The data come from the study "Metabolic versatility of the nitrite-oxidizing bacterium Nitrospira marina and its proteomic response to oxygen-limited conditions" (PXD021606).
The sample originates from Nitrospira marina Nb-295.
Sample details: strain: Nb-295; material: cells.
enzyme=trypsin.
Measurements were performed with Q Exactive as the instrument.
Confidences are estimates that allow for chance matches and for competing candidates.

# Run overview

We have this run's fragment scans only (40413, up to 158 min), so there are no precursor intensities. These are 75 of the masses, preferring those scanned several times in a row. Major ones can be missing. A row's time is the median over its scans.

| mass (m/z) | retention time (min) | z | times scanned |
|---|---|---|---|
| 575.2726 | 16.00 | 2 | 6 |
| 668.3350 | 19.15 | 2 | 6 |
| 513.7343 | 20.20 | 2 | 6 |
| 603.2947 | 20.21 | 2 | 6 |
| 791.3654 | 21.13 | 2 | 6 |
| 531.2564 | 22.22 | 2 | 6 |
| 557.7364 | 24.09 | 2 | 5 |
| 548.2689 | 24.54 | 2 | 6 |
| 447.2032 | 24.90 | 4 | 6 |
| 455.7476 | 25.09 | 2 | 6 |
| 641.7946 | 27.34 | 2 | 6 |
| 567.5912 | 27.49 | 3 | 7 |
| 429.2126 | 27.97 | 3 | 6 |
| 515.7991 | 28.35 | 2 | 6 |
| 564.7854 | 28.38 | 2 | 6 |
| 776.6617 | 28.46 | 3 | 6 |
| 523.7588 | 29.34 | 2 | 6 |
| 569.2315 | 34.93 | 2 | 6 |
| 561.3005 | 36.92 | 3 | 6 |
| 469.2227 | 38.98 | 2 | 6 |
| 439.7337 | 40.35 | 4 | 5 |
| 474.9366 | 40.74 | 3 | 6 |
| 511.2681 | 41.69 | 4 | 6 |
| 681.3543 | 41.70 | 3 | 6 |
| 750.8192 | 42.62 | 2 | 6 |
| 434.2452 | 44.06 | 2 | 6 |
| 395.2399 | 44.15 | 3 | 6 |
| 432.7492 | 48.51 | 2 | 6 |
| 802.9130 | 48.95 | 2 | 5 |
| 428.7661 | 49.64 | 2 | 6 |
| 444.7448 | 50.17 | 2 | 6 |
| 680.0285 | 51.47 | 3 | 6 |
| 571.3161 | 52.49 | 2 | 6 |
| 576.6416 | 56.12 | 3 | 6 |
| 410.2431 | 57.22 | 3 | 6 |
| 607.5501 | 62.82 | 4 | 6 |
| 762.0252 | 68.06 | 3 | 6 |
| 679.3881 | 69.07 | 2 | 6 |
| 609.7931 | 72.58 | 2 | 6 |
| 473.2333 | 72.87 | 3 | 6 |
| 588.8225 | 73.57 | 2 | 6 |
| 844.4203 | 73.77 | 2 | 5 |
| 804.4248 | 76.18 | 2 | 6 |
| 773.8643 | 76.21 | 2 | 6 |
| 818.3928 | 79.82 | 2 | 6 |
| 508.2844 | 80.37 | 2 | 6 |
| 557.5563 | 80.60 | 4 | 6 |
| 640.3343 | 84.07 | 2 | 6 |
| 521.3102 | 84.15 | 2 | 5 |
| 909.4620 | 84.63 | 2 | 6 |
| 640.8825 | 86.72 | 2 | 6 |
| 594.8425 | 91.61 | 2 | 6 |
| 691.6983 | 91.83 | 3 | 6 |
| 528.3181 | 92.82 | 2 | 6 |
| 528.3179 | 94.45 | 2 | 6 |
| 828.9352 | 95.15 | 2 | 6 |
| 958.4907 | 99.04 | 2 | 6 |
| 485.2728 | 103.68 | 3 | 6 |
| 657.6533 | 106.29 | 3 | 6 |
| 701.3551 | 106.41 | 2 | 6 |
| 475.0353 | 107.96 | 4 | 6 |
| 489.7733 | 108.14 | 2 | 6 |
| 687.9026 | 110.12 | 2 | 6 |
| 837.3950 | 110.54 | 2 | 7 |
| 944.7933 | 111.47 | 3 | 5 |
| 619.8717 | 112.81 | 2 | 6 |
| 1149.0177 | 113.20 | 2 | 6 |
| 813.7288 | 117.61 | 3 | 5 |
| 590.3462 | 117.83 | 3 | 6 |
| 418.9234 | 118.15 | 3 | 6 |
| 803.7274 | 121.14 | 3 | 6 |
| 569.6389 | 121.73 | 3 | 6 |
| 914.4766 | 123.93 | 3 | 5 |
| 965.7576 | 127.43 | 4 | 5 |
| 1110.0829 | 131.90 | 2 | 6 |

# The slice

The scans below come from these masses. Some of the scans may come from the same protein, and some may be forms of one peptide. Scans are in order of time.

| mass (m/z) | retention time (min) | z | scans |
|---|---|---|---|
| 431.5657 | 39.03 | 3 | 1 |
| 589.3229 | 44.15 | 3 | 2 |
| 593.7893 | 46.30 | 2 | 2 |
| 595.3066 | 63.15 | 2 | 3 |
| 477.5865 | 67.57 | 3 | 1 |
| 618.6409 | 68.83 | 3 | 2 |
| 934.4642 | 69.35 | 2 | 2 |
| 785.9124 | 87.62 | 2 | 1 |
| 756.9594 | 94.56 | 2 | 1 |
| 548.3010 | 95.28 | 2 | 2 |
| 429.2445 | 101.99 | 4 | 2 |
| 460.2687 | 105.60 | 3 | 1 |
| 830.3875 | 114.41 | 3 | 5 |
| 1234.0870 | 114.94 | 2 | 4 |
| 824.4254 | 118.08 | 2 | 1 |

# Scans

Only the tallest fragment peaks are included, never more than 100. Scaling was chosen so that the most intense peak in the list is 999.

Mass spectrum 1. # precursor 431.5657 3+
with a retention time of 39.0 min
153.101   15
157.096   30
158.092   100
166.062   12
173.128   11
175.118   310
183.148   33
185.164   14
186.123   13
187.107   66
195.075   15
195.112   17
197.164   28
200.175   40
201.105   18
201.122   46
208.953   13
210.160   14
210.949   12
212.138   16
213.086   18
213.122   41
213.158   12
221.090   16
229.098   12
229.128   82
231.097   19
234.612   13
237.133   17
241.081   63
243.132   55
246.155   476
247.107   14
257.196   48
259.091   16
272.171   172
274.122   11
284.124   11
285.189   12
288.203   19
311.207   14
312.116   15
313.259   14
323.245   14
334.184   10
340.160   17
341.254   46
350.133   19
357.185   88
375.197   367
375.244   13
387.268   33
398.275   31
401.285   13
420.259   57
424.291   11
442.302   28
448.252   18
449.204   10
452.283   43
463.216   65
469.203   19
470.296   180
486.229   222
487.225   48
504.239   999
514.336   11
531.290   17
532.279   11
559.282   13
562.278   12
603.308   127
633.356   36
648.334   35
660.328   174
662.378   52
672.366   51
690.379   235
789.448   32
Explained peaks: int GV = 157.096, y1-NH3 = 158.092, y1 = 175.118, int VI-CO = 185.164, a2 = 200.175, b2-H2O = 210.160, int VI = 213.158, int YG = 221.090, y2-NH3 = 229.128, int EE-CO = 231.097, int EE-H2O = 241.081, int IE = 243.132, y2 = 246.155, int EE = 259.091, a3 = 313.259, b3-H2O = 323.245, b3 = 341.254, int EYG = 350.133, y3-H2O = 357.185, y3 = 375.197, a4 = 442.302, int EYGV = 449.204, b4-H2O = 452.283, int IEYG = 463.216, b4 = 470.296, y4-H2O = 486.229, y4 = 504.239, y5 = 603.308, b5 = 633.356, y6 = 660.328, b6-H2O = 672.366, b6 = 690.379, b7 = 789.448
Peptide candidates:
#1 KVIEYGVEEAR 0.99
Source protein: Negative regulator of genetic competence ClpC/MecB (clpC, A0A0K2GD33, Nitrospira moscoviensis)

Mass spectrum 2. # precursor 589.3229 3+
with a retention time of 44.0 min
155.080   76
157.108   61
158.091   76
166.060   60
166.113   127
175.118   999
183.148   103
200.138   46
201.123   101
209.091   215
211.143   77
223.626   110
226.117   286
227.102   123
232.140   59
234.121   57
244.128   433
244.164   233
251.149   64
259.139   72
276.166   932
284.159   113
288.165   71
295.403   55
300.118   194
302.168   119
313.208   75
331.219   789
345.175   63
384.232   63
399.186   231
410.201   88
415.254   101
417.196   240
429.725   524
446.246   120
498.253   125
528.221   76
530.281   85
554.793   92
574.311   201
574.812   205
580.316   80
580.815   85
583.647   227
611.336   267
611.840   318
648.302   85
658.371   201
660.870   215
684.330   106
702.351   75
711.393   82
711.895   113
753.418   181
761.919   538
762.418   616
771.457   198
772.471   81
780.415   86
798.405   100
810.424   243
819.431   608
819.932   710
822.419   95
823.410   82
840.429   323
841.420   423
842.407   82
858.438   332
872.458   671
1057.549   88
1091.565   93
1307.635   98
Explained peaks: y1-H2O = 157.108, y1-NH3 = 158.091, y2++ = 166.113, y1 = 175.118, int PL-CO = 183.148, int TV = 201.123, int PL = 211.143, y3++ = 223.626, b2-H2O = 226.117, b2-NH3 = 227.102, b2 = 244.128, int IH = 251.149, int TTV-H2O = 284.159, int TTV = 302.168, y2-H2O = 313.208, y2 = 331.219, b3 = 345.175, int TTVI = 415.254, int DTTV = 417.196, y7++ = 429.725, y3 = 446.246, y8++ = 498.253, y9++ = 554.793, precursor-NH3+++ = 583.647, y10++ = 611.336, y10++ M+1 = 611.840, y5 = 648.302, b6 = 658.371, int PLSDDR = 684.330, y12++ = 711.393, y12++ M+1 = 711.895, y13++ = 761.919, y13++ M+1 = 762.418, b7 = 771.457, y14-H2O++ = 810.424, y14++ = 819.431, y14++ M+1 = 819.932, y7-H2O = 840.429, y7-NH3 = 841.420, y7 = 858.438, y9-NH3 = 1091.565
Peptide candidates:
#1 KDTTVIIHPLSDDRR 0.99
Source protein: Protein CbbQ (cbbQ, A0A0K2GIM7, Nitrospira moscoviensis)

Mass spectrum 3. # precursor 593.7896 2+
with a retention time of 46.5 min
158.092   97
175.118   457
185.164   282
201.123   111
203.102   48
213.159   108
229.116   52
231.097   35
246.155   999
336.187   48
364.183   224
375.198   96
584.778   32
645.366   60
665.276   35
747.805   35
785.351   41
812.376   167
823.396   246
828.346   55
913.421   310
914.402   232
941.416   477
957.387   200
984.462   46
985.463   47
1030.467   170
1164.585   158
Relative to scan 1, the neutral mass is about 106.11 Da lighter. Recurring here: that scan's y1, y2 and y3. Shifted by that mass: scan 1's b4 to 364.183 (b3 here).
Explained peaks: y1-NH3 = 158.092, y1 = 175.118, a2 = 185.164, int VE-CO = 201.123, b2 = 213.159, int VE = 229.116, y2 = 246.155, a3 = 336.187, b3 = 364.183, y3 = 375.198, precursor-H2O++ = 584.778, b7 = 812.376, y7 = 823.396, a8 = 913.421, b8 = 941.416, y8-NH3 = 957.387
Peptide candidates:
#1 VIEYGVEEAR with a sodium ion in place of a proton (+21.982 Da); the site is not settled 0.90
Source protein: Negative regulator of genetic competence ClpC/MecB (clpC, A0A0K2GD33, Nitrospira moscoviensis)

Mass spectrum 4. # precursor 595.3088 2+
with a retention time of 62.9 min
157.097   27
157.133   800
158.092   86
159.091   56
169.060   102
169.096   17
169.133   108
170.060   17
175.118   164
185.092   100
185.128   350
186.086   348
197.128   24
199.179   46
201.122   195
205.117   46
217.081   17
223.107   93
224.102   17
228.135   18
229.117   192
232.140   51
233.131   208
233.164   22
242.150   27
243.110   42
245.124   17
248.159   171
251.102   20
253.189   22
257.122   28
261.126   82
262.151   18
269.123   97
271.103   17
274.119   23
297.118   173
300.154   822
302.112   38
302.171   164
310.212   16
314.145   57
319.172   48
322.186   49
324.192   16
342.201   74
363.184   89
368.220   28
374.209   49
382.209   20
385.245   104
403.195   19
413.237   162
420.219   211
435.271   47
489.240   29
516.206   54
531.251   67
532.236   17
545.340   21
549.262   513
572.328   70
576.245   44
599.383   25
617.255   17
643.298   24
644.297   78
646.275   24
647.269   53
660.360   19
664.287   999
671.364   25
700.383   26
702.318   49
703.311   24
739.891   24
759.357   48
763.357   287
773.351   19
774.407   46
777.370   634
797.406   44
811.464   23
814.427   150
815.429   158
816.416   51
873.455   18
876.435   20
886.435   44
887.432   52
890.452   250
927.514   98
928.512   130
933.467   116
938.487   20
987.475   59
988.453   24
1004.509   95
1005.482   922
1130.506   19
Explained peaks: a2 = 157.133, y1-NH3 = 158.092, y1 = 175.118, b2 = 185.128, int ID-CO = 201.122, int ID = 229.117, y2-NH3 = 245.124, y2 = 262.151, b3 = 300.154, y3 = 319.172, int IDL = 342.201, a4 = 385.245, y4-NH3 = 403.195, b4 = 413.237, y4 = 420.219, y5-H2O = 531.251, y5-NH3 = 532.236, y5 = 549.262, y6-H2O = 646.275, y6 = 664.287, y7-H2O = 759.357, y7 = 777.370, y8 = 890.452, y9-H2O = 987.475, y9-NH3 = 988.453, y9 = 1005.482
Peptide candidates:
#1 AIDLIDETGSR 0.99
Source protein: Negative regulator of genetic competence ClpC/MecB (clpC, A0A0K2GD33, Nitrospira moscoviensis)

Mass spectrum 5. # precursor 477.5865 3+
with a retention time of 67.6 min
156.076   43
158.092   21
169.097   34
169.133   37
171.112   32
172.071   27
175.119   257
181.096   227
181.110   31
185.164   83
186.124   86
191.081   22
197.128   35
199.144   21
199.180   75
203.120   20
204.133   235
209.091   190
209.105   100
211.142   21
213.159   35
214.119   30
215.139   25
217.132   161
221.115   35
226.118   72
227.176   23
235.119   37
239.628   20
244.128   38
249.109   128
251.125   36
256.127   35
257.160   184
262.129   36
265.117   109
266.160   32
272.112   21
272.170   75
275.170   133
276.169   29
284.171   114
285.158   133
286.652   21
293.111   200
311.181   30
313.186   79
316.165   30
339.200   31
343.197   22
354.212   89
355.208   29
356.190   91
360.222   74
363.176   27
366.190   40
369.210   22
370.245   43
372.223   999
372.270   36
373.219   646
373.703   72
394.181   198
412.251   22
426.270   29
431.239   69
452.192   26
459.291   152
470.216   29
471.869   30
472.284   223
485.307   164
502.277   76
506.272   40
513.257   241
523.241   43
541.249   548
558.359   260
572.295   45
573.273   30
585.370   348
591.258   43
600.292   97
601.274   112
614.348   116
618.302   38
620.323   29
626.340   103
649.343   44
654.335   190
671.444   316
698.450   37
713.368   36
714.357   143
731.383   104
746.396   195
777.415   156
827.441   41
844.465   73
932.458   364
Explained peaks: a2 = 181.110, y2-H2O = 186.124, y2 = 204.133, b2 = 209.105, int PAG = 226.118, y3-H2O = 257.160, b3-H2O = 262.129, y3 = 275.170, int IPAG = 339.200, y4-H2O = 354.212, a5 = 366.190, y4 = 372.223, b5 = 394.181, y5 = 485.307, a6 = 513.257, b6-H2O = 523.241, b6 = 541.249, y6 = 614.348, a7 = 626.340, b7 = 654.335, y7 = 777.415
Peptide candidates:
#1 HAAGGFIYEIPAGK 0.99
Source protein: GDP-mannose pyrophosphatase (nudF, A0A0K2G6W8, Nitrospira moscoviensis)

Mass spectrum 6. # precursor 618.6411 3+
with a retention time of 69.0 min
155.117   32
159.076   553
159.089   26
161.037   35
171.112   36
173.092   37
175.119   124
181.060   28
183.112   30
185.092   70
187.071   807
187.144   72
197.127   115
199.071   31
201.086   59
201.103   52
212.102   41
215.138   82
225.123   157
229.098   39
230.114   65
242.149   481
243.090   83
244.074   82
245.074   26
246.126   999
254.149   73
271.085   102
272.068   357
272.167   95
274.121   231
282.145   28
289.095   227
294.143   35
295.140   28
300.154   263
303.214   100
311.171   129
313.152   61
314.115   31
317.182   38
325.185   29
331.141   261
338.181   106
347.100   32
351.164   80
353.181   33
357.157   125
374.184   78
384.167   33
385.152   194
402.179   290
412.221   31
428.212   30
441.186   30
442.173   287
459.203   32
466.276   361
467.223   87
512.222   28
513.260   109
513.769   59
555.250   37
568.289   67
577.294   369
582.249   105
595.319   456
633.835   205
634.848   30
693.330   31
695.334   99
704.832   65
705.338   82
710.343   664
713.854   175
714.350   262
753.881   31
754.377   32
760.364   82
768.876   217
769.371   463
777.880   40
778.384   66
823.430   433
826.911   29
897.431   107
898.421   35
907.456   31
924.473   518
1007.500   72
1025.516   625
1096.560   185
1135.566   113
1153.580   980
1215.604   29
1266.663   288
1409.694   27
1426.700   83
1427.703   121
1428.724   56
Explained peaks: a2 = 159.076, int IG = 171.112, int AT = 173.092, b2 = 187.071, int TL-CO = 187.144, int TL-H2O = 197.127, int GAT-H2O = 212.102, int TL = 215.138, int GAT = 230.114, int IQ = 242.149, int DE = 245.074, int C[Carbamidomethyl]I-CO = 246.126, int C[Carbamidomethyl]I = 274.121, b3-H2O = 282.145, int QC[Carbamidomethyl] = 289.095, b3 = 300.154, y2 = 303.214, int C[Carbamidomethyl]IG = 331.141, int IQC[Carbamidomethyl] = 402.179, y6++ = 412.221, b4 = 428.212, int QC[Carbamidomethyl]IG = 459.203, y3 = 466.276, y8++ = 513.260, y10-H2O++ = 568.289, y10++ = 577.294, y4 = 595.319, y11++ = 633.835, y12-NH3++ = 705.338, y5 = 710.343, y12++ = 713.854, y12++ M+1 = 714.350, y13-H2O++ = 768.876, y13-NH3++ = 769.371, y13++ = 777.880, y13++ M+1 = 778.384, y6 = 823.430, y7-NH3 = 907.456, y7 = 924.473, y8 = 1025.516, y9 = 1096.560, y10-H2O = 1135.566, y10 = 1153.580, y11 = 1266.663, y12 = 1426.700, y12 M+1 = 1427.703
Peptide candidates:
#1 GEIQC[Carbamidomethyl]IGATTLDEYRK 0.99
Source protein: Negative regulator of genetic competence ClpC/MecB (clpC, A0A0K2GD33, Nitrospira moscoviensis)

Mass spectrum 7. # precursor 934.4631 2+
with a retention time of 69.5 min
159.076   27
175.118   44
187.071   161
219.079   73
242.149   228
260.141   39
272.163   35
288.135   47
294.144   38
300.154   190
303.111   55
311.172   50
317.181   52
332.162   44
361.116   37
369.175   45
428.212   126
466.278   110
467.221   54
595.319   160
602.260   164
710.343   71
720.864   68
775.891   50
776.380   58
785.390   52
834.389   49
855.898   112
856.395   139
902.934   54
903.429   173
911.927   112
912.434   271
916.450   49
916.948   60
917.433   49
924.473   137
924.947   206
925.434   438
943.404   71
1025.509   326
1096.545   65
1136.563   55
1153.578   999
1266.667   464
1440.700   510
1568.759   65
Compared with scan 6, the neutral mass is about 14.01 Da heavier. Recurring here: scan 6's y3, y4, y5, y7, y8, y9, y10 and y11. Moved by the same mass, divided by the ion's charge: scan 6's y12 to 1440.700, y12++ to 720.864.
Explained peaks: a2 = 159.076, b2 = 187.071, int IQ = 242.149, int C[Propionamide]I-CO = 260.141, a3 = 272.163, int C[Propionamide]I = 288.135, b3 = 300.154, int QC[Propionamide] = 303.111, b4 = 428.212, y3 = 466.278, y4 = 595.319, b5 = 602.260, y5 = 710.343, y12++ = 720.864, y13-H2O++ = 775.891, y13-NH3++ = 776.380, y7 = 924.473, y8 = 1025.509, y9 = 1096.545, y10-NH3 = 1136.563, y10 = 1153.578, y11 = 1266.667, y12 = 1440.700, y13 = 1568.759
Peptide candidates:
#1 GEIQC[Propionamide]IGATTLDEYRK 0.90
Source protein: Negative regulator of genetic competence ClpC/MecB (clpC, A0A0K2GD33, Nitrospira moscoviensis)

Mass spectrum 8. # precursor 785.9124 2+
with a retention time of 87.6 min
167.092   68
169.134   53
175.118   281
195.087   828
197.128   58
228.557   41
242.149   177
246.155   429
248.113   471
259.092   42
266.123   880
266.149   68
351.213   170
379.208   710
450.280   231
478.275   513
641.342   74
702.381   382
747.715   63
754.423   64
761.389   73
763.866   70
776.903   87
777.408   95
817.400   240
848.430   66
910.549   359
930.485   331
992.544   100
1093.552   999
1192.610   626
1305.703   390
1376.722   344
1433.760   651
Explained peaks: a2 = 167.092, y1 = 175.118, b2 = 195.087, int GAI = 242.149, y2 = 246.155, b3-H2O = 248.113, b3 = 266.123, a4 = 351.213, b4 = 379.208, a5 = 450.280, b5 = 478.275, b6 = 641.342, y6 = 702.381, b7 = 754.423, precursor-H2O++ = 776.903, precursor-NH3++ = 777.408, y7 = 817.400, y8 = 930.485, y9 = 1093.552, y10 = 1192.610, y11 = 1305.703, y12 = 1376.722, y13 = 1433.760
Peptide candidates:
#1 HGAIVYLDEVVEAR 0.99
Source protein: Protein CbbQ (cbbQ, A0A0K2GIM7, Nitrospira moscoviensis)

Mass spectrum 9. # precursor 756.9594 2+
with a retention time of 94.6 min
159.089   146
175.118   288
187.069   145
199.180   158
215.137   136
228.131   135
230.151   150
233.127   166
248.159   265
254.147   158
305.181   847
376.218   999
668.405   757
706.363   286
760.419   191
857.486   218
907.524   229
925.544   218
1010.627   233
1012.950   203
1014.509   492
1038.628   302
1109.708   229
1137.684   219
Explained peaks: int VAG = 228.131, y2-H2O = 230.151, y2 = 248.159, y3 = 305.181, y4 = 376.218, b6 = 668.405, b9-H2O = 907.524, b9 = 925.544, a10 = 1010.627, b10 = 1038.628, b11 = 1137.684
Peptide candidates:
#1 RVIALDLGSLVAGTK 0.90
Source protein: Negative regulator of genetic competence ClpC/MecB (clpC, A0A0K2GD33, Nitrospira moscoviensis)

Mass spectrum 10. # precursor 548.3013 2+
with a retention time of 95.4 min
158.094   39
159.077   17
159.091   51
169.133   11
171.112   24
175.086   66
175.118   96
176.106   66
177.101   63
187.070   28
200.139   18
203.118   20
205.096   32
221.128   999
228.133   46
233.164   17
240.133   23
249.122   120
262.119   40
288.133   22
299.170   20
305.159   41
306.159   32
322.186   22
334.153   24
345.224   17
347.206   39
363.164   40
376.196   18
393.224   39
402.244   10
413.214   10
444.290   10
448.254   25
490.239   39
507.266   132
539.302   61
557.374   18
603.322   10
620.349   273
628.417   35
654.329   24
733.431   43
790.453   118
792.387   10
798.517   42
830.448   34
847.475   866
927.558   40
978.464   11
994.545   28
Explained peaks: no ion series assigned
Peptide candidates: no confident match

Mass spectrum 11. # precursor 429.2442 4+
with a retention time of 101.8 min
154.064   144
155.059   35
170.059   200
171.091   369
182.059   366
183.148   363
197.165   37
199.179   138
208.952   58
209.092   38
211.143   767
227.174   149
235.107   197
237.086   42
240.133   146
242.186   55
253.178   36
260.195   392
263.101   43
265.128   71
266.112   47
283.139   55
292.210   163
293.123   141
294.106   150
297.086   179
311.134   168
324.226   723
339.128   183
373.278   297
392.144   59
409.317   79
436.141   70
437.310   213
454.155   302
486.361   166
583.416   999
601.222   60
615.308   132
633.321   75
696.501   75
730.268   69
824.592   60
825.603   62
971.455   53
Explained peaks: no ion series assigned
Peptide candidates: no peptide assigned

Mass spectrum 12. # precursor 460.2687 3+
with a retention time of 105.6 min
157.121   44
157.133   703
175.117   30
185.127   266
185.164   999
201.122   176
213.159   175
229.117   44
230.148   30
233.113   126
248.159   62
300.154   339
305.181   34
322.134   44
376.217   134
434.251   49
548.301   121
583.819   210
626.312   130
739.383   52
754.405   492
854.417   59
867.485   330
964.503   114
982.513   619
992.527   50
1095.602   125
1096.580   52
Explained peaks: no ion series assigned
Peptide candidates: none found

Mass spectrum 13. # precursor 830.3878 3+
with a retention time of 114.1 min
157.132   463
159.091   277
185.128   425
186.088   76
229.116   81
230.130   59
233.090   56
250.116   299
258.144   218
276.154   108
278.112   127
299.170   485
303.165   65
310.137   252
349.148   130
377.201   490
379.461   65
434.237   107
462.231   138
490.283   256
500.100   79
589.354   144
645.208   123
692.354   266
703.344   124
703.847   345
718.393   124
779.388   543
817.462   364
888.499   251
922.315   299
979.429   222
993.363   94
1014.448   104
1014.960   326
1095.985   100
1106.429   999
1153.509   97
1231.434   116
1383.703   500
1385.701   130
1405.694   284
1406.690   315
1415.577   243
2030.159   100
Explained peaks: a2 = 157.132, immonium W = 159.091, b2 = 185.128, int AN = 186.088, int VE = 229.116, int NY-CO = 250.116, y2-H2O = 258.144, y2 = 276.154, int NY = 278.112, b3 = 299.170, int DPP = 310.137, int ANY = 349.148, y3 = 377.201, a4 = 434.237, b4 = 462.231, y4 = 490.283, y5 = 589.354, y12++ = 692.354, y6 = 718.393, y7 = 817.462, y8 = 888.499, y18++ = 1014.448, y19++ = 1095.985, b10 = 1106.429, y12 = 1383.703, b13 = 1415.577
Peptide candidates:
#1 LANYAEYSGDPPDWAVEVLTEK with a sodium ion in place of a proton (+21.982 Da) (unlocalised) 0.90
Source protein: ATP-citrate lyase, beta subunit (aclB, A0A0K2G827, Nitrospira moscoviensis)

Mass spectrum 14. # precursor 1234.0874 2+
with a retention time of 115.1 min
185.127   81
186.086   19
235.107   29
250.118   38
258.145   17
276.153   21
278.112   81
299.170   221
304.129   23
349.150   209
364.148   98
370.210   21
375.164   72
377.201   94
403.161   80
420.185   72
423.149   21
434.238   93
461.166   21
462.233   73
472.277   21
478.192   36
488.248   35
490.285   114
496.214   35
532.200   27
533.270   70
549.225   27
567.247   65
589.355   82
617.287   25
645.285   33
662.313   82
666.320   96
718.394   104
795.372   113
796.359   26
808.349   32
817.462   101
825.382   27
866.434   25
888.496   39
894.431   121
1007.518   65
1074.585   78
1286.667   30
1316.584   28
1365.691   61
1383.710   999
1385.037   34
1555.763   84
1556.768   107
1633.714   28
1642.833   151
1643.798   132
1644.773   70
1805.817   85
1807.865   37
Relative to scan 13, this peptide measures about 21.98 Da lighter. Shared peaks include scan 13's y2, y3, y4, y5, y6, y7, y8 and y12.
Explained peaks: b2 = 185.127, int AN = 186.086, int YA = 235.107, int NY-CO = 250.118, y2-H2O = 258.145, y2 = 276.153, int NY = 278.112, b3 = 299.170, int ANY = 349.150, int YAE = 364.148, y3 = 377.201, int ANYA = 420.185, int YSGD = 423.149, a4 = 434.238, b4 = 462.233, y4-H2O = 472.277, int NYAE = 478.192, y4 = 490.285, int PPDW = 496.214, b5 = 533.270, y5 = 589.355, b6-NH3 = 645.285, b6 = 662.313, int PPDWAV = 666.320, y6 = 718.394, b7-NH3 = 808.349, y7 = 817.462, b7 = 825.382, y8 = 888.496, y16-H2O++ = 894.431, y9 = 1074.585, y11 = 1286.667, y12-H2O = 1365.691, y12 = 1383.710, y14 = 1555.763, y14 M+1 = 1556.768
Peptide candidates:
#1 LANYAEYSGDPPDWAVEVLTEK 0.99
Source protein: ATP-citrate lyase, beta subunit (aclB, A0A0K2G827, Nitrospira moscoviensis)

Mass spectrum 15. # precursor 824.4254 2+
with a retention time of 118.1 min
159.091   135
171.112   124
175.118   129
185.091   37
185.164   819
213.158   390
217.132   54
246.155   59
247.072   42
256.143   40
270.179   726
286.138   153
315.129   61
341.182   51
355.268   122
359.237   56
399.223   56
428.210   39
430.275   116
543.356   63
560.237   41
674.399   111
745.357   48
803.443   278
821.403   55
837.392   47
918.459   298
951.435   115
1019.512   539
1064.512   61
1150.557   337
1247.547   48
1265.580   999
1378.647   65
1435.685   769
Explained peaks: int IG = 171.112, y1 = 175.118, a2 = 185.164, b2 = 213.158, y2 = 246.155, int DM = 247.072, b3 = 270.179, int GLD = 286.138, y3 = 359.237, int IGLD = 399.223, y7 = 803.443, y8 = 918.459, y9 = 1019.512, y10 = 1150.557, y11 = 1265.580, y13 = 1435.685
Peptide candidates:
#1 VIGLDMTDAMLEIAR 0.99
Source protein: Arsenite methyltransferase (NSPZN2_100363, A0ABM8R3K9, Nitrospira defluvii)

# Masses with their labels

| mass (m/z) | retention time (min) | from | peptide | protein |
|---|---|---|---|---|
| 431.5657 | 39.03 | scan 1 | KVIEYGVEEAR | clpC |
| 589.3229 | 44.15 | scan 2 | KDTTVIIHPLSDDRR | cbbQ |
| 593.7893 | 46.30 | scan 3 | VIEYGVEEAR with a sodium ion in place of a proton (+21.982 Da); the site is not settled | clpC |
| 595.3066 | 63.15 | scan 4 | AIDLIDETGSR | clpC |
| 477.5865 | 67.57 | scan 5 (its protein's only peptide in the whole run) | HAAGGFIYEIPAGK | nudF (rests on one peptide) |
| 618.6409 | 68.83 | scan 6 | GEIQC[Carbamidomethyl]IGATTLDEYRK | clpC |
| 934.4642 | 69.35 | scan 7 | GEIQC[Propionamide]IGATTLDEYRK | clpC |
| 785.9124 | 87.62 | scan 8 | HGAIVYLDEVVEAR | cbbQ |
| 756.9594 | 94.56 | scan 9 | RVIALDLGSLVAGTK | clpC |
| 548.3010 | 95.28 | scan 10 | unknown | - |
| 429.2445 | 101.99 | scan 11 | unknown | - |
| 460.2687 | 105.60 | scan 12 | unknown | - |
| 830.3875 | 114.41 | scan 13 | LANYAEYSGDPPDWAVEVLTEK, carrying a sodium ion in place of a proton (+21.982 Da) at an undetermined site | aclB |
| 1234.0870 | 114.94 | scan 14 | LANYAEYSGDPPDWAVEVLTEK | aclB |
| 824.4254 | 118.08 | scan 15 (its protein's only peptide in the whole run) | VIGLDMTDAMLEIAR | Arsenite methyltransferase (A0ABM8R3K9) (rests on one peptide) |

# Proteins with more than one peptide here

- Scans 1, 3, 4, 6, 7 and 9: 5 peptides of Negative regulator of genetic competence ClpC/MecB (clpC, A0A0K2GD33, Nitrospira moscoviensis). These scans cover residues 87-97, 235-249, 304-319 and 388-398 of its 808 residues.
- Scans 2 and 8: 2 peptides of Protein CbbQ (cbbQ, A0A0K2GIM7, Nitrospira moscoviensis). These scans cover residues 104-132 of its 272 residues.